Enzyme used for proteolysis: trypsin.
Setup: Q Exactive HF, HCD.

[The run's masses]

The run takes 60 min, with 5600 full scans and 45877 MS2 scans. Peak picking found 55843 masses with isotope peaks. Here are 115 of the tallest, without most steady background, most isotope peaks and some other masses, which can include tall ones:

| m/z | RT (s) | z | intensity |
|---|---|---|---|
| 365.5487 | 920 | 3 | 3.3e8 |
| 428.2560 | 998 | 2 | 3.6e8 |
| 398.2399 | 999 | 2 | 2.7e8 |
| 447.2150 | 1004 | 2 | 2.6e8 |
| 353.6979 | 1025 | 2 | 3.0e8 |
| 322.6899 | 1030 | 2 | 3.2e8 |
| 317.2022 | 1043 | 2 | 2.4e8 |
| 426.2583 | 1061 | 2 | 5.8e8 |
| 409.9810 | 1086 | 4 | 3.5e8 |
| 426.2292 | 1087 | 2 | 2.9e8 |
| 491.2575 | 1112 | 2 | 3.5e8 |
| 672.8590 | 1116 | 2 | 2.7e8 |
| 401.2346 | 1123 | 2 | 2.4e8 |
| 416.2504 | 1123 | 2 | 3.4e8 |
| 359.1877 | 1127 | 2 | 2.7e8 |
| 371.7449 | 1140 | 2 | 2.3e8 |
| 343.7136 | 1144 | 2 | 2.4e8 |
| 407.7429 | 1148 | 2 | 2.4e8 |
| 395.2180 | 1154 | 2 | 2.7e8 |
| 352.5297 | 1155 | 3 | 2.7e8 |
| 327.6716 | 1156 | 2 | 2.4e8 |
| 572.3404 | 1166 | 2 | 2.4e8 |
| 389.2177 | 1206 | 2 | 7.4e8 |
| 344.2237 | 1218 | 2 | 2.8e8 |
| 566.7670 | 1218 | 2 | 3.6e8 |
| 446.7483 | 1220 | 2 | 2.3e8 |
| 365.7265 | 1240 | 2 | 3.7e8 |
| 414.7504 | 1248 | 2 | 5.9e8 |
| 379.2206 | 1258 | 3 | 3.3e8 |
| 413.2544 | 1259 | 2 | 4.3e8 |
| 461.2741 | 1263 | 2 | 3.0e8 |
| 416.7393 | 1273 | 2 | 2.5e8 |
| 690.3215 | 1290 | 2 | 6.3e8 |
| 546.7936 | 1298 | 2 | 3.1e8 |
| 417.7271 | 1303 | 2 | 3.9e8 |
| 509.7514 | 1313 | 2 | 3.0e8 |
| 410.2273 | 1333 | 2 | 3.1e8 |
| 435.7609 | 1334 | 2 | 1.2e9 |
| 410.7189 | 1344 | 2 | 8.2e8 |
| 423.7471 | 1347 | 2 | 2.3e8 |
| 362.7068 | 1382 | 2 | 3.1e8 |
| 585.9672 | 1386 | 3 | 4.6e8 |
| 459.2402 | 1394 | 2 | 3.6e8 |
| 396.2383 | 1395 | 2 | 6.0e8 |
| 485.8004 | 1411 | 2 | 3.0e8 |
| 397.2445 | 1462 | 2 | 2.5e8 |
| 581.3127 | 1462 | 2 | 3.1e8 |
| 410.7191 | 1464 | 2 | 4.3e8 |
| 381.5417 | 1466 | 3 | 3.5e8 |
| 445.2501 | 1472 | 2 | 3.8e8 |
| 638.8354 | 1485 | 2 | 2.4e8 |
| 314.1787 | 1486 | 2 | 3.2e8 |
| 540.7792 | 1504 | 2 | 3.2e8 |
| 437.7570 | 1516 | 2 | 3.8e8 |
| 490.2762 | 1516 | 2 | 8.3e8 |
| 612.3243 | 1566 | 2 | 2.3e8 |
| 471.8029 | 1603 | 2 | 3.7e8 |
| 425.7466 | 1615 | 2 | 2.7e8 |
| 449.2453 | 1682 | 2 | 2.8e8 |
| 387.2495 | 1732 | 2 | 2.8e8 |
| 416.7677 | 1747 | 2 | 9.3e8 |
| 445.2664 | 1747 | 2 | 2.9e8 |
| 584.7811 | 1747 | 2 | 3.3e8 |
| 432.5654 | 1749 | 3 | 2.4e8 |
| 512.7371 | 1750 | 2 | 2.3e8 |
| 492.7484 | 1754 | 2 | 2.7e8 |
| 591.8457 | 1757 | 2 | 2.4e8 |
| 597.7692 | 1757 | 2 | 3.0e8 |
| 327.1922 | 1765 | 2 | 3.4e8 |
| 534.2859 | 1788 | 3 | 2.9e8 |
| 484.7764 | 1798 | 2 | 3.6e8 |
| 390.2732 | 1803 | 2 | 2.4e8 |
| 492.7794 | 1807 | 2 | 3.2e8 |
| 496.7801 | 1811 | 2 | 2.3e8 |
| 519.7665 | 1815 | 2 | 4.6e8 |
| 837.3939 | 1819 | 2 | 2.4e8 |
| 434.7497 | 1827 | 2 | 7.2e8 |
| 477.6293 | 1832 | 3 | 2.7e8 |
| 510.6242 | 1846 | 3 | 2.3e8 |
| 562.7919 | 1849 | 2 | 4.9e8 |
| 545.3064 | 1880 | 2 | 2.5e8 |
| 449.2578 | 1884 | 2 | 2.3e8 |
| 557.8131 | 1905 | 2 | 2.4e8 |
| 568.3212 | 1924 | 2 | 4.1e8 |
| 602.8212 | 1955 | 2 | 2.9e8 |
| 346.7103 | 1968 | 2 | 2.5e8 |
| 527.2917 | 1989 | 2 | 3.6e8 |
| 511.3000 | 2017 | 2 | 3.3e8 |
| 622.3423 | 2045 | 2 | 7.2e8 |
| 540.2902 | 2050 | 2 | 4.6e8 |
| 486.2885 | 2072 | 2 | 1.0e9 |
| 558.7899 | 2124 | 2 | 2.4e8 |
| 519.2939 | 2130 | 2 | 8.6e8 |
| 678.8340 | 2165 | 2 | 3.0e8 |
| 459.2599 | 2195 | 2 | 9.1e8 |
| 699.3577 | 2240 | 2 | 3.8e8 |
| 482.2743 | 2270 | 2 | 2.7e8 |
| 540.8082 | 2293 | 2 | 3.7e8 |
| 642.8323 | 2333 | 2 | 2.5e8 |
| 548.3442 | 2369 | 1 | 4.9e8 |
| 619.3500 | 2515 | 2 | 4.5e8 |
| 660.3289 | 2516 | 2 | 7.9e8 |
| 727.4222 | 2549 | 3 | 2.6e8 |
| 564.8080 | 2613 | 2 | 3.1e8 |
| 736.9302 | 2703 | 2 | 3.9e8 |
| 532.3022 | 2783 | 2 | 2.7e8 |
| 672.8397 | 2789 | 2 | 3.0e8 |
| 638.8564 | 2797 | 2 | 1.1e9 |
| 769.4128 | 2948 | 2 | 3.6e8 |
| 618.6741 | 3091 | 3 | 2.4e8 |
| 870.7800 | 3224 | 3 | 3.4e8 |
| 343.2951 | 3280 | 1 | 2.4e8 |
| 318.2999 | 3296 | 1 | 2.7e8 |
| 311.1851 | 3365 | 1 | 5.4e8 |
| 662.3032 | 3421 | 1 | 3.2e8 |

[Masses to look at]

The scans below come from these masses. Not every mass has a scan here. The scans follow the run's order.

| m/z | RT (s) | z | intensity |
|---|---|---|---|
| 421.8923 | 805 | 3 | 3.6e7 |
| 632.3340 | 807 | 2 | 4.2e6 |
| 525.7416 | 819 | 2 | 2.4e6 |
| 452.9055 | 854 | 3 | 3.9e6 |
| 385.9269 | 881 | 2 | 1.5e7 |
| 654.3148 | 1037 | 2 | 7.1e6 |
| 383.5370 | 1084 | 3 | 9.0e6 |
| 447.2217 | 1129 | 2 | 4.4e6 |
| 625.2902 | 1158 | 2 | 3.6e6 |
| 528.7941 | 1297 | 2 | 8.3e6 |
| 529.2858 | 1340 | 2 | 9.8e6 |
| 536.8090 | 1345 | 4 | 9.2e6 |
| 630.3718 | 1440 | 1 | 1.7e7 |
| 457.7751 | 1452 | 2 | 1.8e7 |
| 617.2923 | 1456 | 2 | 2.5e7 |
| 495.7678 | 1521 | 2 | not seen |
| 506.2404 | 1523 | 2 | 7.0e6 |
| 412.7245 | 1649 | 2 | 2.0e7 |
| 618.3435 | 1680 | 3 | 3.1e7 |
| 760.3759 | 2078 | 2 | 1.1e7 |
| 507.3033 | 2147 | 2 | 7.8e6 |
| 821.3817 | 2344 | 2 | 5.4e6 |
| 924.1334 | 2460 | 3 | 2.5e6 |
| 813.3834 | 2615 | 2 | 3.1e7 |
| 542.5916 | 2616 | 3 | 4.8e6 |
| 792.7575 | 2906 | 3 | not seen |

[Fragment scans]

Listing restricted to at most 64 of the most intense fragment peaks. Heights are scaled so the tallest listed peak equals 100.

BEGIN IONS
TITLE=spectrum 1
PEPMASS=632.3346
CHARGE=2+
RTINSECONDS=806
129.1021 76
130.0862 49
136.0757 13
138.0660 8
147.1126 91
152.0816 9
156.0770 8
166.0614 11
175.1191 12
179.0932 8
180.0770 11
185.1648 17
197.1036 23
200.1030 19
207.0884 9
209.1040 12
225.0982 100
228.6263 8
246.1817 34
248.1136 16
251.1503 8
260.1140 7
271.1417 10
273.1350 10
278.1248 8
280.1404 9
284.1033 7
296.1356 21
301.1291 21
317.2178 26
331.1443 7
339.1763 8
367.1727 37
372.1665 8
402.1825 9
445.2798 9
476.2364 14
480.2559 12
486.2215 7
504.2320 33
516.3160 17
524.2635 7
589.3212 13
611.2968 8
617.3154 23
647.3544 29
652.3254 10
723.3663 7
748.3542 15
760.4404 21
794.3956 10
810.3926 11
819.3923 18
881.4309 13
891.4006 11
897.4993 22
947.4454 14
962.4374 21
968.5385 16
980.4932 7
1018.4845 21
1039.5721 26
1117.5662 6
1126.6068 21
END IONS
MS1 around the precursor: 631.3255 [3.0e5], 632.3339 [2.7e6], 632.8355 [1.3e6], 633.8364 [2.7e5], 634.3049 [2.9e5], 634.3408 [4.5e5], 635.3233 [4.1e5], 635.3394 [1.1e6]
Sequences that fit:
#1 HSAAHIMAQAVK 0.99
Fragment assignments:
- 129.1021: y1-18
- 130.0862: y1-17
- 147.1126: y1
- 197.1036: a2
- 200.1030: internal AQ
- 207.0884: b2-18
- 209.1040: internal AH
- 225.0982: b2
- 246.1817: y2
- 251.1503: internal HI
- 271.1417: internal AQA
- 278.1248: b3-18
- 280.1404: internal AAH
- 296.1356: b3
- 317.2178: y3
- 331.1443: internal MAQ
- 339.1763: a4
- 367.1727: b4
- 402.1825: internal MAQA
- 445.2798: y4
- 476.2364: a5
- 486.2215: b5-18
- 504.2320: b5
- 516.3160: y5
- 589.3212: a6
- 617.3154: b6
- 647.3544: y6
- 748.3542: b7
- 760.4404: y7
- 819.3923: b8
- 897.4993: y8
- 947.4454: b9
- 968.5385: y9
- 1018.4845: b10
- 1039.5721: y10
- 1117.5662: b11
- 1126.6068: y11

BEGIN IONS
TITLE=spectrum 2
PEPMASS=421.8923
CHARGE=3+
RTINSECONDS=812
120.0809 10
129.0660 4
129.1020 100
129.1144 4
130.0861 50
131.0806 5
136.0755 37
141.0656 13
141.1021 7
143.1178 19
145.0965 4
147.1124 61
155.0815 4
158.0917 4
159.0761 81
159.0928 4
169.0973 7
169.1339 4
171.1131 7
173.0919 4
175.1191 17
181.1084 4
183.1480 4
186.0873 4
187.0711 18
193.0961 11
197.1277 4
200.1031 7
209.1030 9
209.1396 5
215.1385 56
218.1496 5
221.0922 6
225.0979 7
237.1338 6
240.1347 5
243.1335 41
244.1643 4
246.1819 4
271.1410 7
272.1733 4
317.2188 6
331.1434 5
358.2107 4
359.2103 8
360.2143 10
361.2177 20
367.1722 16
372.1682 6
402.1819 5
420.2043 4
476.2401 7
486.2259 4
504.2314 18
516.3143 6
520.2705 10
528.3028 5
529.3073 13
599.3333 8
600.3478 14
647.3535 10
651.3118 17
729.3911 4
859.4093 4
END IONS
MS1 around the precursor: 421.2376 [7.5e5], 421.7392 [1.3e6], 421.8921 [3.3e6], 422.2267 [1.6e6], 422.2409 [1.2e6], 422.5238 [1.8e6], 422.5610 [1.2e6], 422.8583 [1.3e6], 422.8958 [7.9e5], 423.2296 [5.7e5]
The same neutral mass as scan 1, in a different charge state and at about the same time. The peaks in common include scan 1's b2, b4, b5, y1, y2, y3, y5 and y6.
Sequences that fit:
#1 HSAAHIMAQAVK 0.99
Fragment assignments:
- 129.1020: y1-18
- 130.0861: y1-17
- 147.1124: y1
- 225.0979: b2
- 246.1819: y2
- 271.1410: internal AQA
- 317.2188: y3
- 331.1434: internal MAQ
- 367.1722: b4
- 402.1819: internal MAQA
- 476.2401: a5
- 486.2259: b5-18
- 504.2314: b5
- 516.3143: y5
- 647.3535: y6

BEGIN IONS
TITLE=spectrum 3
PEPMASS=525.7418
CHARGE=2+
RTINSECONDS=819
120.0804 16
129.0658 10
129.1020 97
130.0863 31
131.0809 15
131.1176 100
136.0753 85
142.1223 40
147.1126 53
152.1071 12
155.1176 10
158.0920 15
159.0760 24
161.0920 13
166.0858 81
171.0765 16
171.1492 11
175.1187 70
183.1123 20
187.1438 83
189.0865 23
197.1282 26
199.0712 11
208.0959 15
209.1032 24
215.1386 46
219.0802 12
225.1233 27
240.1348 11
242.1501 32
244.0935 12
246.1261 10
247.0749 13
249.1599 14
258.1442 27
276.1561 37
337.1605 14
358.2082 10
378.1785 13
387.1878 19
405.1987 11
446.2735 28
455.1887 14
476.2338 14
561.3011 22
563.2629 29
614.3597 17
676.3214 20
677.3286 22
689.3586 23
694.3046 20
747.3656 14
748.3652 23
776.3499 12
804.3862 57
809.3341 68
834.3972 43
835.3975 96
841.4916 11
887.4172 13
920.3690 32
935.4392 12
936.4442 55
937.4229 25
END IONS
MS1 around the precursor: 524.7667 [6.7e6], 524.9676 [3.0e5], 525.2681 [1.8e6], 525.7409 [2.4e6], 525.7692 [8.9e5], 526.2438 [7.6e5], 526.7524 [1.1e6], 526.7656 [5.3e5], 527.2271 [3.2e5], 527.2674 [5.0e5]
Sequences that fit:
#1 LQDMSAEEK 0.99
Fragment assignments:
- 129.1020: y1-18
- 130.0863: y1-17
- 147.1126: y1
- 225.1233: b2-17
- 242.1501: b2
- 258.1442: y2-18
- 276.1561: y2
- 387.1878: y3-18
- 405.1987: y3
- 476.2338: y4
- 563.2629: y5
- 694.3046: y6
- 809.3341: y7
- 920.3690: y8-17
Apparently also in the isolation window: ITSADDAVTR, 2+, precursor 524.77. Ions: y1 175.1187, b2 215.1386, y4 446.2735, y5 561.3011, y6 676.3214, y7 747.3656, y8 834.3972, y9 935.4392

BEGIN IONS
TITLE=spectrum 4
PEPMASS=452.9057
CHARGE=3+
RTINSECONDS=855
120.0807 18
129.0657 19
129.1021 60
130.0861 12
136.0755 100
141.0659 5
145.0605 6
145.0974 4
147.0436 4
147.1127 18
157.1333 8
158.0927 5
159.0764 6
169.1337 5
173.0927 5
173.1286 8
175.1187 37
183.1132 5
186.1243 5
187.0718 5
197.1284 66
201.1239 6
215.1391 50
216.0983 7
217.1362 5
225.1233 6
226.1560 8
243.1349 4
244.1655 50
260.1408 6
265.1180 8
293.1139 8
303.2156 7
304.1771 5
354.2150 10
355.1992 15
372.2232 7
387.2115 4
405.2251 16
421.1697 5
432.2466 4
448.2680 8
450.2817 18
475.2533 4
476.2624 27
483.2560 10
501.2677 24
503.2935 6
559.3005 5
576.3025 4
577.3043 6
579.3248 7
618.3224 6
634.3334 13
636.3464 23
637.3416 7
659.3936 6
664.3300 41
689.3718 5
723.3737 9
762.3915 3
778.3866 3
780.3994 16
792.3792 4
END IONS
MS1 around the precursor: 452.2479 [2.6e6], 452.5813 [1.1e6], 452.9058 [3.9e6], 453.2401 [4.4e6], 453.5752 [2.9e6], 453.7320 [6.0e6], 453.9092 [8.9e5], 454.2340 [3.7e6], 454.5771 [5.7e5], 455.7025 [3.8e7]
Sequences that fit:
#1 RFTATGSGEFKR 0.99
Fragment assignments:
- 120.0807: imm(F)
- 158.0927: y1-17
- 175.1187: y1
- 303.2156: y2
- 304.1771: b2
- 387.2115: b3-18
- 405.2251: b3
- 421.1697: internal SGEF
- 448.2680: a4
- 450.2817: y3
- 476.2624: b4
- 559.3005: b5-18
- 577.3043: b5
- 579.3248: y4
- 634.3334: b6
- 636.3464: y5
- 723.3737: y6
- 762.3915: y7-18
- 778.3866: b8
- 780.3994: y7

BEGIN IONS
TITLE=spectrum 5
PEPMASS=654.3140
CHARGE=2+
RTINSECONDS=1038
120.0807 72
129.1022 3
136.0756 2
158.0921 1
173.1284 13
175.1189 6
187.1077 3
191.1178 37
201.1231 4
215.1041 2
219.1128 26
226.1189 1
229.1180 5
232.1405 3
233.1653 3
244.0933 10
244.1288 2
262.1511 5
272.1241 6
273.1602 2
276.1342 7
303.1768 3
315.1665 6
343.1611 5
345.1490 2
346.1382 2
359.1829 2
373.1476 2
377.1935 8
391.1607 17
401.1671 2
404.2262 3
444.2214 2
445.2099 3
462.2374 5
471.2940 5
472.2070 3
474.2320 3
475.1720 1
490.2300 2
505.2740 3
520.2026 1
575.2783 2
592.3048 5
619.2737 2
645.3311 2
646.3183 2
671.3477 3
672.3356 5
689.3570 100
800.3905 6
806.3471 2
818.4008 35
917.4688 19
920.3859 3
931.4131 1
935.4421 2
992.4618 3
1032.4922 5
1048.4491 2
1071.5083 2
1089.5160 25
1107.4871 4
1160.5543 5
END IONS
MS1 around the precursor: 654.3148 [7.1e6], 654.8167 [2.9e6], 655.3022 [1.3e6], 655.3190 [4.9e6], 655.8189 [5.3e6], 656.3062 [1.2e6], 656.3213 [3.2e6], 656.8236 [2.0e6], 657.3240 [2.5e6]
Sequences that fit:
#1 FAGDVEPSTTAGR 0.99
Fragment assignments:
- 120.0807: imm(F)
- 158.0921: y1-17
- 175.1189: y1
- 187.1077: internal DV-28
- 191.1178: a2
- 201.1231: internal VE-28
- 215.1041: internal DV
- 219.1128: b2
- 229.1180: internal VE
- 232.1405: y2
- 244.0933: internal AGD
- 272.1241: internal GDV
- 276.1342: b3
- 303.1768: y3
- 343.1611: internal AGDV
- 373.1476: b4-18
- 391.1607: b4
- 401.1671: internal GDVE
- 404.2262: y4
- 462.2374: a5
- 490.2300: b5
- 505.2740: y5
- 575.2783: y6-17
- 592.3048: y6
- 619.2737: b6
- 671.3477: y7-18
- 672.3356: y7-17
- 689.3570: y7
- 800.3905: y8-18
- 818.4008: y8
- 917.4688: y9
- 1032.4922: y10
- 1071.5083: y11-18
- 1089.5160: y11
- 1160.5543: y12
Apparently also in the isolation window: FLQNC[+57.0215]ATPDSR, 2+, precursor 654.80. Ions: y2 262.1511, y4 474.2320, y6 646.3183, y7 806.3471, y8 920.3859, y9 1048.4491

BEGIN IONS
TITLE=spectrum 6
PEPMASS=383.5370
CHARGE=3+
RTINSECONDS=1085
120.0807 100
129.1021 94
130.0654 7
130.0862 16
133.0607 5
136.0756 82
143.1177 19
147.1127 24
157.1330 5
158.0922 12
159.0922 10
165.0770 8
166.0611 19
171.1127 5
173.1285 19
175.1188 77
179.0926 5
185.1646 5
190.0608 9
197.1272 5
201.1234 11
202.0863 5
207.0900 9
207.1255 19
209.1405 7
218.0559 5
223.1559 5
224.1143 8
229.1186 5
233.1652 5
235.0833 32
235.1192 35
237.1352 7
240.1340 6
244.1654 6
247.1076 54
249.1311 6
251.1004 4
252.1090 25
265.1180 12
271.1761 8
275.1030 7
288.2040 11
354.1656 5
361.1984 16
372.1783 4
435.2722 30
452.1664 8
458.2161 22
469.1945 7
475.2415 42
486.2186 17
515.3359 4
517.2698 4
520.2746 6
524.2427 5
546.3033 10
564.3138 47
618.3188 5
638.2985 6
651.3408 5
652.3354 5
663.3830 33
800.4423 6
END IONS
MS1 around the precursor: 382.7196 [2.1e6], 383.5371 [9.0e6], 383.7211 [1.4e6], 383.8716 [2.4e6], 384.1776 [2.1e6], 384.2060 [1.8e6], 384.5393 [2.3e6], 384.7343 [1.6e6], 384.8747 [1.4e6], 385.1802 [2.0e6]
Sequences that fit:
#1 KSADGAMDLLK 0.40
#2 something else 0.60
Fragment assignments:
- 129.1021: y1-18
- 130.0862: y1-17
- 147.1127: y1

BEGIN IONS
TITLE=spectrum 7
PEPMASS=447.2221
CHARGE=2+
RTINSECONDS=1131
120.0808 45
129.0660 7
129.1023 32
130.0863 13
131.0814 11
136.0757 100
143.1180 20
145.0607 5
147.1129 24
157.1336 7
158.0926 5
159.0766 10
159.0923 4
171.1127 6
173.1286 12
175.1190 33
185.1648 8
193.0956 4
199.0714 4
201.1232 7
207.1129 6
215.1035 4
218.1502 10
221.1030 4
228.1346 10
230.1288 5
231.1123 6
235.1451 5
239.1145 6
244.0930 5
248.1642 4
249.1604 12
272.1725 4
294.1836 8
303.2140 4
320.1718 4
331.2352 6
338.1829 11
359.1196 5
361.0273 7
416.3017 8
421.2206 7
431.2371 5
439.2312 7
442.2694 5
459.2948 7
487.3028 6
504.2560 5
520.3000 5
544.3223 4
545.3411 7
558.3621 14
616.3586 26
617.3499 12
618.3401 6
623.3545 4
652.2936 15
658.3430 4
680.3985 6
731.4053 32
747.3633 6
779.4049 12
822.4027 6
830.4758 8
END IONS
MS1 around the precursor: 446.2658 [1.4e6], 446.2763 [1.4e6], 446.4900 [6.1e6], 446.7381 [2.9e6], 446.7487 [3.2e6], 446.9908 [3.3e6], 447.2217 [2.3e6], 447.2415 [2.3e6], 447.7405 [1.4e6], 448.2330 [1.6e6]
Sequences that fit:
#1 AGIDQDFK 0.99
Fragment assignments:
- 120.0808: imm(F)
- 129.0660: b2
- 129.1023: y1-18
- 130.0863: y1-17
- 147.1129: y1
- 294.1836: y2
- 652.2936: y5
- 747.3633: y6-18
- 822.4027: y7

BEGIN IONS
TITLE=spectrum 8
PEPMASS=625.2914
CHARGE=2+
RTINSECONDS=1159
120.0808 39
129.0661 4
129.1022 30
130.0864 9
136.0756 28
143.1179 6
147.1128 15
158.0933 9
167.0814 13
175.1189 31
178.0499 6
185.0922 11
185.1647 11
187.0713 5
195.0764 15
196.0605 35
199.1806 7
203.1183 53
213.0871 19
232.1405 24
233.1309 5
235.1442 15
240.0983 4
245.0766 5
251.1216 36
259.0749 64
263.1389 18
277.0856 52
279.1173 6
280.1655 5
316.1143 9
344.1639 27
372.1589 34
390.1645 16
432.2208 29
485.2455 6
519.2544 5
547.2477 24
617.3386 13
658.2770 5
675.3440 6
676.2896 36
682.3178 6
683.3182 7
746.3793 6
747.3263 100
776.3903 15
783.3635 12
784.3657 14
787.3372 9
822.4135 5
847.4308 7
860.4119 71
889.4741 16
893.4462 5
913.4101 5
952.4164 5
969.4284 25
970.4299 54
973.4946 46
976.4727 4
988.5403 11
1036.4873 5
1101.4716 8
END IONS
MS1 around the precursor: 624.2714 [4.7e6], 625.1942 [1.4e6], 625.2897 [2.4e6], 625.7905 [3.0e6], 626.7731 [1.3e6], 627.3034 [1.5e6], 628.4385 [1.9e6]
Sequences that fit:
#1 EM[+15.9949]ILAEN[+0.9840]AEGR 0.99
Fragment assignments:
- 158.0933: y1-17
- 175.1189: y1
- 187.0713: internal N[+0.9840]A
- 213.0871: b2-64
- 232.1405: y2
- 245.0766: internal EN[+0.9840]
- 259.0749: b2-18
- 277.0856: b2
- 316.1143: internal AEN[+0.9840]
- 372.1589: b3-18
- 432.2208: y4
- 485.2455: b4-18
- 547.2477: y5
- 658.2770: y6-18
- 676.2896: y6
- 747.3263: y7
- 860.4119: y8
- 973.4946: y9

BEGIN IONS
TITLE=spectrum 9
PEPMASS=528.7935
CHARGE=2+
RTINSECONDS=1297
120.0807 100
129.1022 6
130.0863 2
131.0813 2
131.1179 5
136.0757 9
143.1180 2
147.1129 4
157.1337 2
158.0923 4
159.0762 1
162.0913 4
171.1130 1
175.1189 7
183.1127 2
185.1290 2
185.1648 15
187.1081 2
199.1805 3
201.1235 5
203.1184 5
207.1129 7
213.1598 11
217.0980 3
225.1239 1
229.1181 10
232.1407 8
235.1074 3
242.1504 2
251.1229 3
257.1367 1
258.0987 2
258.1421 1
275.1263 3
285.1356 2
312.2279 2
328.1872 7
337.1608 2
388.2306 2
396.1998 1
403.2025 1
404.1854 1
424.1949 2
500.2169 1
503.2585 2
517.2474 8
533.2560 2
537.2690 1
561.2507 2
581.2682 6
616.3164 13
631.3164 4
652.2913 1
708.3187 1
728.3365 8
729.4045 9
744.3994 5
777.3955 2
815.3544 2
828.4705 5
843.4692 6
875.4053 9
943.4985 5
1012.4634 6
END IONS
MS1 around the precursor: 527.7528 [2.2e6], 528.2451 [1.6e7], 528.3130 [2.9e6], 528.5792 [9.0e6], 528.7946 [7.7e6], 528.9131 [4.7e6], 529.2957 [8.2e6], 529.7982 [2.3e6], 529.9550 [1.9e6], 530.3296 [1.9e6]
Sequences that fit:
#1 IDVLVNNGGR 0.99
Fragment assignments:
- 158.0923: y1-17
- 175.1189: y1
- 201.1235: a2
- 229.1181: b2
- 232.1407: y2
- 312.2279: internal VLV
- 328.1872: b3
- 403.2025: y4
- 500.2169: y5-17
- 517.2474: y5
- 616.3164: y6
- 729.4045: y7
- 828.4705: y8
- 943.4985: y9
Apparently also in the isolation window: FSAQHHFFGYEGR, 3+, precursor 528.24. Ions: b2 235.1074, y5 581.2682, b6 708.3187, y6 728.3365, y7 875.4053, y8 1012.4634

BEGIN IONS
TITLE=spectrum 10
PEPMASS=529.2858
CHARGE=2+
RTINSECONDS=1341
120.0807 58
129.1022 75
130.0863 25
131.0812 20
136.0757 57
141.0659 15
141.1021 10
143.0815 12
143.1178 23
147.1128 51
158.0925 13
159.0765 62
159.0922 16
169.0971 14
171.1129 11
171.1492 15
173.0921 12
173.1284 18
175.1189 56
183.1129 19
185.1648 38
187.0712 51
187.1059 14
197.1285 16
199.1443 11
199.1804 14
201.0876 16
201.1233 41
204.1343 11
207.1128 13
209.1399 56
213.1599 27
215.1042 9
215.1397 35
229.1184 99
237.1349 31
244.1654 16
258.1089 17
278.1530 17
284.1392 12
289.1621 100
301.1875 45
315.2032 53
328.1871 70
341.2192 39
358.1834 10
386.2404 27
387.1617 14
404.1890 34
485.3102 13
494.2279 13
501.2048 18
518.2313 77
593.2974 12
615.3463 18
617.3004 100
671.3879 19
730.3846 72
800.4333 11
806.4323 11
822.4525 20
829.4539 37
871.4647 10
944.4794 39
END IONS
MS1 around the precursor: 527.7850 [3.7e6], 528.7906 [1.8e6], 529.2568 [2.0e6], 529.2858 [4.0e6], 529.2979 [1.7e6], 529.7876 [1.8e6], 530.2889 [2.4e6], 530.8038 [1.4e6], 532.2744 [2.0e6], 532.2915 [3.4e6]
Compared with scan 9, the neutral mass is about 0.98 Da heavier. The peaks in common include that scan's b2, b3 and y1. Moved by the same mass: scan 9's y4 to 404.1890, y5 to 518.2313, y6 to 617.3004, y7 to 730.3846, y8 to 829.4539.
Sequences that fit:
#1 IDVLVNN[+0.9840]GGR 0.98
Fragment assignments:
- 158.0925: y1-17
- 175.1189: y1
- 201.1233: a2
- 229.1184: b2
- 289.1621: y3
- 328.1871: b3
- 387.1617: y4-17
- 404.1890: y4
- 501.2048: y5-17
- 518.2313: y5
- 617.3004: y6
- 730.3846: y7
- 829.4539: y8
- 944.4794: y9

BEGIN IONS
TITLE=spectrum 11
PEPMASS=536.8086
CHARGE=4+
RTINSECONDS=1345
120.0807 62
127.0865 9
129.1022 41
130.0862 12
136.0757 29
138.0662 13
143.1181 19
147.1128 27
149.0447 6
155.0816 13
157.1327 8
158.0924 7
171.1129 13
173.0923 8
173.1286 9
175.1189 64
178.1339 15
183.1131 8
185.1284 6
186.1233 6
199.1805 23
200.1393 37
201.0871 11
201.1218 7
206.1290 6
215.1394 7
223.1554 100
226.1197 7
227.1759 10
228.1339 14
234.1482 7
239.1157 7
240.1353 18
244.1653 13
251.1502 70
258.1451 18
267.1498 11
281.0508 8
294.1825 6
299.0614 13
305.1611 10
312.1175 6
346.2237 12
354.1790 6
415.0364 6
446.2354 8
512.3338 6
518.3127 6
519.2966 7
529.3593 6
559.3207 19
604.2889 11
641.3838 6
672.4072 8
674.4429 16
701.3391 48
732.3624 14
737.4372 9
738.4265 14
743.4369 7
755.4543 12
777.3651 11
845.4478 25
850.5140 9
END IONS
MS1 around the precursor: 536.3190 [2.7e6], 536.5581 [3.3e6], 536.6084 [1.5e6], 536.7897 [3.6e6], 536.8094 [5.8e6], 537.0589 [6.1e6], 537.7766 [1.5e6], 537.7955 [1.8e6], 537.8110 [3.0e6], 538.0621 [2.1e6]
Sequences that fit:
#1 HLLLRPQEISNSPEVVRR via the M+1 peak 0.80
#2 something else 0.20
Fragment assignments:
- 158.0924: y1-17
- 175.1189: y1
- 223.1554: a2
- 244.1653: b6^3+
- 251.1502: b2
- 346.2237: b3-18
- 512.3338: y4-17
- 529.3593: y4
- 641.3838: y5-17
- 737.4372: y6-18
- 738.4265: y6-17
- 755.4543: y6

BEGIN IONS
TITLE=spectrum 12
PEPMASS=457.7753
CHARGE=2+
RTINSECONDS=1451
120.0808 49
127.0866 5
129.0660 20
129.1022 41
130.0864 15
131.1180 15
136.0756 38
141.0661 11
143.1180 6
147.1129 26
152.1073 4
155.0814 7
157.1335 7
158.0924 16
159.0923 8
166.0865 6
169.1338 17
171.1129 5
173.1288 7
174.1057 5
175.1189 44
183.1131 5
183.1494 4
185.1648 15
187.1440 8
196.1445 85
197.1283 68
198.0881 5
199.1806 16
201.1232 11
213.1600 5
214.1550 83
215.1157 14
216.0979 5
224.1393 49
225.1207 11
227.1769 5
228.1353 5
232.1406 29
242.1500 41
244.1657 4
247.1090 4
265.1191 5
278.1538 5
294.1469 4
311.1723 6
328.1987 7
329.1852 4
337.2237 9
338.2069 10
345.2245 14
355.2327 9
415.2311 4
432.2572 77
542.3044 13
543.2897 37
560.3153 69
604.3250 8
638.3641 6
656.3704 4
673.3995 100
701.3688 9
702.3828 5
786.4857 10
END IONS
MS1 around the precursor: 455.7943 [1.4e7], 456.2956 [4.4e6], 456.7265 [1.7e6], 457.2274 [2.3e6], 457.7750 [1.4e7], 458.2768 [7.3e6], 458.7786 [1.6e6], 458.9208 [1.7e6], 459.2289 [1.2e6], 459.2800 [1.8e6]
Sequences that fit:
#1 QLLQSLGR 0.99
Fragment assignments:
- 143.1180: internal LG-28
- 158.0924: y1-17
- 171.1129: internal LG
- 173.1288: internal SL-28
- 175.1189: y1
- 183.1131: internal SL-18
- 198.0881: internal QS-18
- 199.1806: internal LL-28
- 201.1232: internal SL
- 214.1550: a2
- 215.1157: y2-17
- 216.0979: internal QS
- 224.1393: b2-18
- 225.1207: b2-17
- 227.1769: internal LL
- 232.1406: y2
- 242.1500: b2
- 328.1987: y3-17
- 337.2237: b3-18
- 338.2069: b3-17
- 345.2245: y3
- 355.2327: b3
- 415.2311: y4-17
- 432.2572: y4
- 542.3044: y5-18
- 543.2897: y5-17
- 560.3153: y5
- 656.3704: y6-17
- 673.3995: y6
- 786.4857: y7

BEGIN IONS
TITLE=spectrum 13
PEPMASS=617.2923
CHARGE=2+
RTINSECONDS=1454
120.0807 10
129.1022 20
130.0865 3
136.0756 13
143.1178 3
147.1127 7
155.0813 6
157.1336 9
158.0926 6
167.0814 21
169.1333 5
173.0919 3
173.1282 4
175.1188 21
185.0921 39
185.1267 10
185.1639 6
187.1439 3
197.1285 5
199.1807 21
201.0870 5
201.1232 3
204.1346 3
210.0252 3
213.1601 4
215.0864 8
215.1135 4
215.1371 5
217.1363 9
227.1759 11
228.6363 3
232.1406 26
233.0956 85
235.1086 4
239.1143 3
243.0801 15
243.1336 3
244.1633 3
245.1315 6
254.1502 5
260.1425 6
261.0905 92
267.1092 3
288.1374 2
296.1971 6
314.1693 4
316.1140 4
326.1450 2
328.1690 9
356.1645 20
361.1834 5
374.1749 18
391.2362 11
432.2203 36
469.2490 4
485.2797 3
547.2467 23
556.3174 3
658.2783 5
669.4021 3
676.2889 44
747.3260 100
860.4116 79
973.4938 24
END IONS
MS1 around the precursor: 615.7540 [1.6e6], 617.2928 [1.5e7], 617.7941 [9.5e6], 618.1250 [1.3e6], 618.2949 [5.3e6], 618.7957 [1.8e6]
Compared with scan 8, this peptide measures about 16.00 Da lighter. The peaks in common include that scan's y1, y2, y4, y5, y6, y7, y8 and y9. Shifted by that mass: that scan's b2 to 261.0905.
Sequences that fit:
#1 EMILAEN[+0.9840]AEGR 0.99
Fragment assignments:
- 157.1336: internal LA-28
- 158.0926: y1-17
- 173.0919: internal AE-28
- 175.1188: y1
- 185.1267: internal LA
- 199.1807: internal IL-28
- 201.0870: internal AE
- 215.1135: y2-17
- 217.1363: internal MI-28
- 227.1759: internal IL
- 232.1406: y2
- 233.0956: a2
- 243.0801: b2-18
- 245.1315: internal MI
- 261.0905: b2
- 314.1693: internal LAE
- 316.1140: internal AEN[+0.9840]
- 356.1645: b3-18
- 361.1834: y3
- 374.1749: b3
- 432.2203: y4
- 469.2490: b4-18
- 547.2467: y5
- 658.2783: y6-18
- 676.2889: y6
- 747.3260: y7
- 860.4116: y8
- 973.4938: y9

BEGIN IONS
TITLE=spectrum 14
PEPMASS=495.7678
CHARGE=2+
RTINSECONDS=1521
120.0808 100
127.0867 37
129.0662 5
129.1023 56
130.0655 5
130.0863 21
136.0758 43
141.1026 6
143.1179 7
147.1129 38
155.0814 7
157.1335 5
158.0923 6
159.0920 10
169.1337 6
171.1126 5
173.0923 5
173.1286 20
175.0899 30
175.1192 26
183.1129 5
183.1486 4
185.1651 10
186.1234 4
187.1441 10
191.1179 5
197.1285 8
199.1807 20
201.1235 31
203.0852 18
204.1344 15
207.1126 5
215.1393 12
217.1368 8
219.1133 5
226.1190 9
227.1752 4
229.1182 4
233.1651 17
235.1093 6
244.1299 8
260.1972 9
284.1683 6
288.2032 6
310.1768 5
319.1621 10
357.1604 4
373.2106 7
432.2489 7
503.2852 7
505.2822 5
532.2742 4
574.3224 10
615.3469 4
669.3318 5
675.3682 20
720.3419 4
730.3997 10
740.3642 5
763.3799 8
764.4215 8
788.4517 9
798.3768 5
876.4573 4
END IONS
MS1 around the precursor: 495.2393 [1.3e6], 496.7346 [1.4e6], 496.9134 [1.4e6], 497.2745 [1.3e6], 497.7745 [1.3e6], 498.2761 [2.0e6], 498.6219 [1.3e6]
Sequences that fit:
#1 AMITAALDGK 0.99
Fragment assignments:
- 129.1023: y1-18
- 130.0863: y1-17
- 147.1129: y1
- 175.0899: a2
- 186.1234: y2-18
- 203.0852: b2
- 204.1344: y2
- 226.1190: internal TAA-18
- 244.1299: internal TAA
- 319.1621: y3
- 432.2489: y4
- 503.2852: y5
- 574.3224: y6
- 675.3682: y7
- 788.4517: y8

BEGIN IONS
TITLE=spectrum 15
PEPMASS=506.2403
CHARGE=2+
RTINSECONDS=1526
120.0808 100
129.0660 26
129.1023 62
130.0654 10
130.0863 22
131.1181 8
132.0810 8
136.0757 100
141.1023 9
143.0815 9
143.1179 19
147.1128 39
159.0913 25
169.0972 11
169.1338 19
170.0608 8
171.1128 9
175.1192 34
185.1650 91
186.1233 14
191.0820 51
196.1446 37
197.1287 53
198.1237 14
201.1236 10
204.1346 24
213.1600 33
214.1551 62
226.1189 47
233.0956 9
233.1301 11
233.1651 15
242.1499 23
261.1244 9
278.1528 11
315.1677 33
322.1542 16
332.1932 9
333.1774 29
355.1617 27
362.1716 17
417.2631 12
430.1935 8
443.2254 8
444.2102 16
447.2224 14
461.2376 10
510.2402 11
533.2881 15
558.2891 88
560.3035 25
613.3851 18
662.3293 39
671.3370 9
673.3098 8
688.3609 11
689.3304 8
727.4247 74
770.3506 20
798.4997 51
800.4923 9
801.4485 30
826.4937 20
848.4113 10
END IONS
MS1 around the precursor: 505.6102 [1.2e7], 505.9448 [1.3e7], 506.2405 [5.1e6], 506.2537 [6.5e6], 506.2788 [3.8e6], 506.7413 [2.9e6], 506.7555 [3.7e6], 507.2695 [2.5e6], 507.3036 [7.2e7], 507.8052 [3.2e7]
Sequences that fit:
#1 YWEMVQR 0.90
Fragment assignments:
- 136.0757: imm(Y)
- 159.0913: imm(W)
- 175.1192: y1
- 322.1542: a2
- 533.2881: y4
- 662.3293: y5
- 848.4113: y6

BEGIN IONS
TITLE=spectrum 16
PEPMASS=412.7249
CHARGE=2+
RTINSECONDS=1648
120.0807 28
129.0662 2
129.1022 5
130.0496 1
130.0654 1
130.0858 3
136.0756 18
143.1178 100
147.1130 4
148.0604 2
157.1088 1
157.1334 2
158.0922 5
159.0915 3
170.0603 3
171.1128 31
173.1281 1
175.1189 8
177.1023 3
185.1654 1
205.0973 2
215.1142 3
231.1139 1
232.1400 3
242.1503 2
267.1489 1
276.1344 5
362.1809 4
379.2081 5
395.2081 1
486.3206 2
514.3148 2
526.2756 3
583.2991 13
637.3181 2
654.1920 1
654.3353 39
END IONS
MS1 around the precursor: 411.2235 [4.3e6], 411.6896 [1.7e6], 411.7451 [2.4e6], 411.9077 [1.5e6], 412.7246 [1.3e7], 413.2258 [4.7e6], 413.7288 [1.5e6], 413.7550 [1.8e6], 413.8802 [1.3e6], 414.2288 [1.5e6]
Sequences that fit: unknown

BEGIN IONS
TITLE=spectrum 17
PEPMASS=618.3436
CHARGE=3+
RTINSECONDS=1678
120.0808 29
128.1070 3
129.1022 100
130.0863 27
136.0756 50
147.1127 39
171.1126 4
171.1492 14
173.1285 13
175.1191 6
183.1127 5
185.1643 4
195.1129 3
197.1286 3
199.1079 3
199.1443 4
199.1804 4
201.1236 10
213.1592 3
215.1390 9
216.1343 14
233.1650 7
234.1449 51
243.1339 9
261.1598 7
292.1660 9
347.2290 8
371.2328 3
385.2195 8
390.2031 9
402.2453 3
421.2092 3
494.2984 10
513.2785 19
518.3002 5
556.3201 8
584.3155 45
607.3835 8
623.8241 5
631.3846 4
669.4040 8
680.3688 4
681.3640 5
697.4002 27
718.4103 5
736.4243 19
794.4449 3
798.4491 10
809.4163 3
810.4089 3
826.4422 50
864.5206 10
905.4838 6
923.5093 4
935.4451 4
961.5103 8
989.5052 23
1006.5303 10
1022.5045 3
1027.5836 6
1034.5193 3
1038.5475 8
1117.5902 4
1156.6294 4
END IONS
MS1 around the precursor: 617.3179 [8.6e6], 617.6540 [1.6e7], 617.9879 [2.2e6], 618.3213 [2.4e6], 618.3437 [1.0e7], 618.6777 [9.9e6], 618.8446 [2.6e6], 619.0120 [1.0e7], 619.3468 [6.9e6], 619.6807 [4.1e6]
Sequences that fit:
#1 RVEQALEYKEIFISK 0.99
Fragment assignments:
- 120.0808: b2-17^2+
- 129.1022: y1-18
- 130.0863: y1-17
- 136.0756: imm(Y)
- 147.1127: y1
- 173.1285: internal IS-28
- 183.1127: internal IS-18
- 201.1236: internal IS
- 215.1390: internal LE-28
- 216.1343: y2-18
- 233.1650: internal IF-28
- 234.1449: y2
- 243.1339: internal LE
- 261.1598: internal IF
- 292.1660: internal YK
- 347.2290: y3
- 385.2195: b3
- 390.2031: internal EIF
- 421.2092: internal EYK
- 494.2984: y4
- 513.2785: b4
- 518.3002: internal KEIF
- 556.3201: a5
- 584.3155: b5
- 607.3835: y5
- 623.8241: b10^2+
- 669.4040: a6
- 680.3688: b11^2+
- 697.4002: b6
- 718.4103: y6-18
- 736.4243: y6
- 798.4491: a7
- 809.4163: b7-17
- 826.4422: b7
- 864.5206: y7
- 961.5103: a8
- 989.5052: b8
- 1027.5836: y8
- 1156.6294: y9

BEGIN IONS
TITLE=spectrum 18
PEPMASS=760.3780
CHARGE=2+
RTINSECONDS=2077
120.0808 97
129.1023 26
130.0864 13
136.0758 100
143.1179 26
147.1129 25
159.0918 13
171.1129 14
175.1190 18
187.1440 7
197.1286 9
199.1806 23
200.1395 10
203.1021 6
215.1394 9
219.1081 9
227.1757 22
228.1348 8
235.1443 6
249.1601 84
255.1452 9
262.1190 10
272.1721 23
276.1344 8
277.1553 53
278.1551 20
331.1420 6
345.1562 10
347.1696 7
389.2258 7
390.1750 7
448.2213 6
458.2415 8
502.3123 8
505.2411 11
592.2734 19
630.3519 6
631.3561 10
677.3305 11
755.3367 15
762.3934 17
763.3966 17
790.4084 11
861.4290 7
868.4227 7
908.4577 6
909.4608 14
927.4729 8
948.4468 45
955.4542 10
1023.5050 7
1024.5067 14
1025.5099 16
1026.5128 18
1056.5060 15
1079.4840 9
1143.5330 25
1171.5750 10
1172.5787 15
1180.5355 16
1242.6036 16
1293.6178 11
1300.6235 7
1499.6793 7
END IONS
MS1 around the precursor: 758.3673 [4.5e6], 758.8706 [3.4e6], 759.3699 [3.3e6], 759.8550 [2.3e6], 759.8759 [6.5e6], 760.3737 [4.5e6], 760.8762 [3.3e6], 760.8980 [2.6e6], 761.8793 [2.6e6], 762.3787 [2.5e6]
Sequences that fit:
#1 LYVSTSLYSGWDK via the M+1 peak 0.99
Fragment assignments:
- 129.1023: y1-18
- 130.0864: y1-17
- 136.0758: imm(Y)
- 147.1129: y1
- 159.0918: imm(W)
- 249.1601: a2
- 277.1553: b2
- 331.1420: internal SGW
- 448.2213: y3
- 505.2411: y4
- 592.2734: y5
- 755.3367: y6
- 868.4227: y7
- 955.4542: y8
- 1056.5060: y9
- 1143.5330: y10
- 1242.6036: y11

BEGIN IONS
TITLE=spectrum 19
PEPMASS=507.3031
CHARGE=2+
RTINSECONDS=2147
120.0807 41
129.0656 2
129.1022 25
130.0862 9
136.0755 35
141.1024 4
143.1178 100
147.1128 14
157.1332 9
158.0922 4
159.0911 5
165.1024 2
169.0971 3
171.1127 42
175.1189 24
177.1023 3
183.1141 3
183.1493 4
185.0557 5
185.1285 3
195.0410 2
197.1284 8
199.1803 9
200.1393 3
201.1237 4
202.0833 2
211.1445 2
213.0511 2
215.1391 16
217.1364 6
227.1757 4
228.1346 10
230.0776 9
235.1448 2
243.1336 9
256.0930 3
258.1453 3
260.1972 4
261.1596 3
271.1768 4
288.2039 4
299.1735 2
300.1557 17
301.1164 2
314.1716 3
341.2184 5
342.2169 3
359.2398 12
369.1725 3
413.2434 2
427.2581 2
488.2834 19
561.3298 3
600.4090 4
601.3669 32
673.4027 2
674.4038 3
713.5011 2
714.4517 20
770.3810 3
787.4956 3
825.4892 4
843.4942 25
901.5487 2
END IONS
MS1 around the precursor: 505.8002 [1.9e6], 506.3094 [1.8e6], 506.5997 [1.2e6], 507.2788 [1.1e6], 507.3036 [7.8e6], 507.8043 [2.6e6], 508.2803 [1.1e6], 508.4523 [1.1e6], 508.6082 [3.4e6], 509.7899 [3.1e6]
Sequences that fit:
#1 DNALNLLIK 0.65
#2 LADIILEAR 0.05
#3 something else 0.30
Fragment assignments (best match):
- 129.1022: y1-18
- 130.0862: y1-17
- 147.1128: y1
- 202.0833: a2
- 213.0511: b2-17
- 230.0776: b2
- 260.1972: y2
- 301.1164: b3
- 600.4090: y5

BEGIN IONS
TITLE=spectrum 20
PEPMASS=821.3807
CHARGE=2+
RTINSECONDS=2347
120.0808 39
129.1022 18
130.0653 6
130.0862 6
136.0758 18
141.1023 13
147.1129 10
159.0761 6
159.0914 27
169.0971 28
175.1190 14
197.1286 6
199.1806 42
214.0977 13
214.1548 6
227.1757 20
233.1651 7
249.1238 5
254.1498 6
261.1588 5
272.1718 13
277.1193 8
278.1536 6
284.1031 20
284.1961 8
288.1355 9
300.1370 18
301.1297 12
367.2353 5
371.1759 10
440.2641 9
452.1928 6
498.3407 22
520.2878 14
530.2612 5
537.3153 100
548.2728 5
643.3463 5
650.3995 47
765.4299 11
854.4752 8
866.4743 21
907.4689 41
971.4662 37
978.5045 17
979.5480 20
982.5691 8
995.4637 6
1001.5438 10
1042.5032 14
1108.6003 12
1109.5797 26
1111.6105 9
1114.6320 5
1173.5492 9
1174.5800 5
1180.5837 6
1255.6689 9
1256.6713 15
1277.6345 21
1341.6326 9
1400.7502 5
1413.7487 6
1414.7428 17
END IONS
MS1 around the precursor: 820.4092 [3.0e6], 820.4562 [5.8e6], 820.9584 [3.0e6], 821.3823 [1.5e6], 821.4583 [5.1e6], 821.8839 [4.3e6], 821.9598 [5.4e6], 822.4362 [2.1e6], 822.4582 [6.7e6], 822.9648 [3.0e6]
Sequences that fit:
#1 WNPAMAPYIFM[+15.9949]ER 0.90
Fragment assignments:
- 120.0808: imm(F)
- 136.0758: imm(Y)
- 159.0914: imm(W)
- 175.1190: y1
- 284.1031: b2-17
- 300.1370: internal PAM
- 301.1297: b2
- 371.1759: internal PAMA
- 452.1928: b4-17
- 907.4689: y7-64
- 971.4662: y7
- 978.5045: y8-64
- 1042.5032: y8
- 1173.5492: y9
- 1180.5837: y10-64
- 1277.6345: y11-64
- 1341.6326: y11
Apparently also in the isolation window: LLGTFELTDIPPAPR, 2+, precursor 820.45. Ions: b2 227.1757, y2 272.1718, b3 284.1961, y4 440.2641, y5 537.3153, y6 650.3995, y7 765.4299, y8 866.4743, y10 1108.6003, y11 1255.6689

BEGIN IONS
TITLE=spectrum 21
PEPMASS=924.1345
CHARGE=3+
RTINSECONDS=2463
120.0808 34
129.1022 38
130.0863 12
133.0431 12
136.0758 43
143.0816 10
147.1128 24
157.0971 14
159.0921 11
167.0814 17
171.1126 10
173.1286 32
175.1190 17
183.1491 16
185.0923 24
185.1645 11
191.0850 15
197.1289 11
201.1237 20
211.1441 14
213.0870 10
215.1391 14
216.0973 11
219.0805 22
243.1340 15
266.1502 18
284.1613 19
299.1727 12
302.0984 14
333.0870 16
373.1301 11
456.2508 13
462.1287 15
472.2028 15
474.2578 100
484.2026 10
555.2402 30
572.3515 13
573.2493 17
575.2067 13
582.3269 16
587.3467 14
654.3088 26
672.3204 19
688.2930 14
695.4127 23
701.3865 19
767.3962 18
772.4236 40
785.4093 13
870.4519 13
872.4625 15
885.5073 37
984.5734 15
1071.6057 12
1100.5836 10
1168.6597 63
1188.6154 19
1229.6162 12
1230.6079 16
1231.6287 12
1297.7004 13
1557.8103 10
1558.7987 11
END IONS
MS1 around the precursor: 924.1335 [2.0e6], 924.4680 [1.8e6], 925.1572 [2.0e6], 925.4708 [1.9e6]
Sequences that fit:
#1 TVDGEAVILC[+57.0215]GDEIEPSVIANIPTEK via the M+1 peak 0.99
Fragment assignments:
- 129.1022: y1-18
- 130.0863: y1-17
- 133.0431: imm(C(cam))
- 147.1128: y1
- 157.0971: internal PS-28
- 167.0814: internal PS-18
- 171.1126: internal AV
- 173.1286: a2
- 183.1491: internal IP-28
- 185.0923: internal PS
- 201.1237: b2
- 211.1441: internal IP
- 215.1391: internal EI-28
- 243.1340: internal EI
- 266.1502: internal PSV-18
- 284.1613: internal PSV
- 299.1727: internal IAN
- 302.0984: internal DGE
- 333.0870: internal C[+57.0215]GD
- 456.2508: y4-18
- 462.1287: internal C[+57.0215]GDE
- 474.2578: y4
- 484.2026: b5-18
- 555.2402: b6-18
- 573.2493: b6
- 582.3269: internal PSVIAN
- 587.3467: y5
- 654.3088: b7-18
- 672.3204: b7
- 701.3865: y6
- 767.3962: b8-18
- 772.4236: y7
- 785.4093: b8
- 885.5073: y8
- 984.5734: y9
- 1071.6057: y10
- 1168.6597: y11
- 1297.7004: y12

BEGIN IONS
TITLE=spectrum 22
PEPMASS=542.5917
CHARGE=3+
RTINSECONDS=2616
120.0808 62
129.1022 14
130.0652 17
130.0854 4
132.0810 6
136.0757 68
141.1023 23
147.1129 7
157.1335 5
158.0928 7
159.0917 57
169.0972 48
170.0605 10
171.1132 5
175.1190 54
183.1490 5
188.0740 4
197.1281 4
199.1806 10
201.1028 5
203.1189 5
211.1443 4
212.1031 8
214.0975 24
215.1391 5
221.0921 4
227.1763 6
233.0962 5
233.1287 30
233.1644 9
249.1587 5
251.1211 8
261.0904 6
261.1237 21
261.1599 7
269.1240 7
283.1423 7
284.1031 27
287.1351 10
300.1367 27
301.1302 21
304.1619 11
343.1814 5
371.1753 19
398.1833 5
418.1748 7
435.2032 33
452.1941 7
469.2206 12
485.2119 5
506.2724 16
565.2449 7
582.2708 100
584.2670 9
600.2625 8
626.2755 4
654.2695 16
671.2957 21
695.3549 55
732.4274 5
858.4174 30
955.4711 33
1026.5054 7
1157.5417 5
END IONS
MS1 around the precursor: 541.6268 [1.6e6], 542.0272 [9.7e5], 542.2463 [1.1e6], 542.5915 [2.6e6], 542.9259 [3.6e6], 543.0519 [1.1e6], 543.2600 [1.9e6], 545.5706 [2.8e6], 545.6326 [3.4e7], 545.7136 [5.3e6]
Compared with scan 20, this peptide measures about 15.99 Da lighter. The peaks in common include scan 20's b2 and y1. Moved by the same mass: scan 20's y7 to 955.4711, y8 to 1026.5054, y9 to 1157.5417.
Sequences that fit:
#1 WNPAMAPYIFMER 0.99
Fragment assignments:
- 120.0808: imm(F)
- 136.0757: imm(Y)
- 141.1023: internal PA-28
- 158.0928: y1-17
- 159.0917: imm(W)
- 169.0972: internal PA
- 175.1190: y1
- 212.1031: internal NP
- 233.0962: internal ME-28
- 233.1287: internal PY-28
- 233.1644: internal IF-28
- 261.0904: internal ME
- 261.1237: internal PY
- 261.1599: internal IF
- 283.1423: internal NPA
- 284.1031: b2-17
- 287.1351: y2-17
- 300.1367: internal PAM
- 301.1302: b2
- 304.1619: y2
- 371.1753: internal PAMA
- 398.1833: b3
- 418.1748: y3-17
- 435.2032: y3
- 452.1941: b4-17
- 469.2206: b4
- 565.2449: y4-17
- 582.2708: y4
- 600.2625: b5
- 654.2695: b6-17
- 671.2957: b6
- 695.3549: y5
- 858.4174: y6
- 955.4711: y7
- 1026.5054: y8
- 1157.5417: y9

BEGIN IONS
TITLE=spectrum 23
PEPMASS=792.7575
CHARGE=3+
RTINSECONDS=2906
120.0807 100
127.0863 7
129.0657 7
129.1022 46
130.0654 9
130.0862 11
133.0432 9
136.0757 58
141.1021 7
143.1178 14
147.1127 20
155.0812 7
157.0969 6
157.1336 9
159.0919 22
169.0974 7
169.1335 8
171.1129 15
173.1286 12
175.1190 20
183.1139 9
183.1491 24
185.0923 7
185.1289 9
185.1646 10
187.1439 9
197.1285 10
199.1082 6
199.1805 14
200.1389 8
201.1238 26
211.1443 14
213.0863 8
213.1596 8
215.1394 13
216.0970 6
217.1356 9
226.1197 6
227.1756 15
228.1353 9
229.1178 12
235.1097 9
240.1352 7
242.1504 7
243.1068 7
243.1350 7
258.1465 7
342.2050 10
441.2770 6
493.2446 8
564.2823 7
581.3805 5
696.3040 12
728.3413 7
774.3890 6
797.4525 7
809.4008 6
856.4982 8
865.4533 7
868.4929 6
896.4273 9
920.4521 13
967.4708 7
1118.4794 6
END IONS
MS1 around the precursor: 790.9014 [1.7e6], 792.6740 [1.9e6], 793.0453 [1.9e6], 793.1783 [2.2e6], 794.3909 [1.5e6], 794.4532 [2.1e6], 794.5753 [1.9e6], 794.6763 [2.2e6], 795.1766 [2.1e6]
Sequences that fit:
#1 LDIIVVGTGLAGASAAASLGEMGFR 0.90
Fragment assignments:
- 120.0807: imm(F)
- 175.1190: y1
- 201.1238: a2
- 216.0970: internal GTG
- 229.1178: b2
- 240.1352: internal VGT-18
- 242.1504: internal GLA
- 258.1465: internal VGT
- 342.2050: b3
- 696.3040: y6
- 774.3890: y17-18^2+
- 809.4008: y7
- 896.4273: y8
- 967.4708: y9

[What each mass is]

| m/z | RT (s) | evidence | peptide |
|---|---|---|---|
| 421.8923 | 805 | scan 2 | HSAAHIMAQAVK |
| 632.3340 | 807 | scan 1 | HSAAHIMAQAVK |
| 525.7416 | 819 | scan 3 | LQDMSAEEK |
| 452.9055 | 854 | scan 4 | RFTATGSGEFKR |
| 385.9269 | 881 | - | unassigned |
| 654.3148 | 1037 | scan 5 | FAGDVEPSTTAGR |
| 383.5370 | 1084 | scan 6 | KSADGAMDLLK (only a guess) |
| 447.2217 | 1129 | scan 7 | AGIDQDFK |
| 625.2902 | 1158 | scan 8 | EM[+15.9949]ILAEN[+0.9840]AEGR |
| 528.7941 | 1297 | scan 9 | IDVLVNNGGR |
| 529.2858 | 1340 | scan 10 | IDVLVNN[+0.9840]GGR |
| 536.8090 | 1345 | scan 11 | HLLLRPQEISNSPEVVRR via the M+1 peak (uncertain) |
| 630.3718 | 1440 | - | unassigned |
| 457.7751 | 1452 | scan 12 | QLLQSLGR |
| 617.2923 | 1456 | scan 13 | EMILAEN[+0.9840]AEGR |
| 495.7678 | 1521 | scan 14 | AMITAALDGK |
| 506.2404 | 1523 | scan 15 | YWEMVQR |
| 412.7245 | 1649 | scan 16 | unassigned |
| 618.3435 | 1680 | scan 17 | RVEQALEYKEIFISK |
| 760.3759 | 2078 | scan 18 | LYVSTSLYSGWDK via the M+1 peak |
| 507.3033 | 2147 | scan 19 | DNALNLLIK (uncertain) |
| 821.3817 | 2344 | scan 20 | WNPAMAPYIFM[+15.9949]ER |
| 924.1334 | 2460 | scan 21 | TVDGEAVILC[+57.0215]GDEIEPSVIANIPTEK via the M+1 peak |
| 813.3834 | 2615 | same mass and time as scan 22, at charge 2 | WNPAMAPYIFMER |
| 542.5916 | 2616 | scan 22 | WNPAMAPYIFMER |
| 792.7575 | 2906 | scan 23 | LDIIVVGTGLAGASAAASLGEMGFR |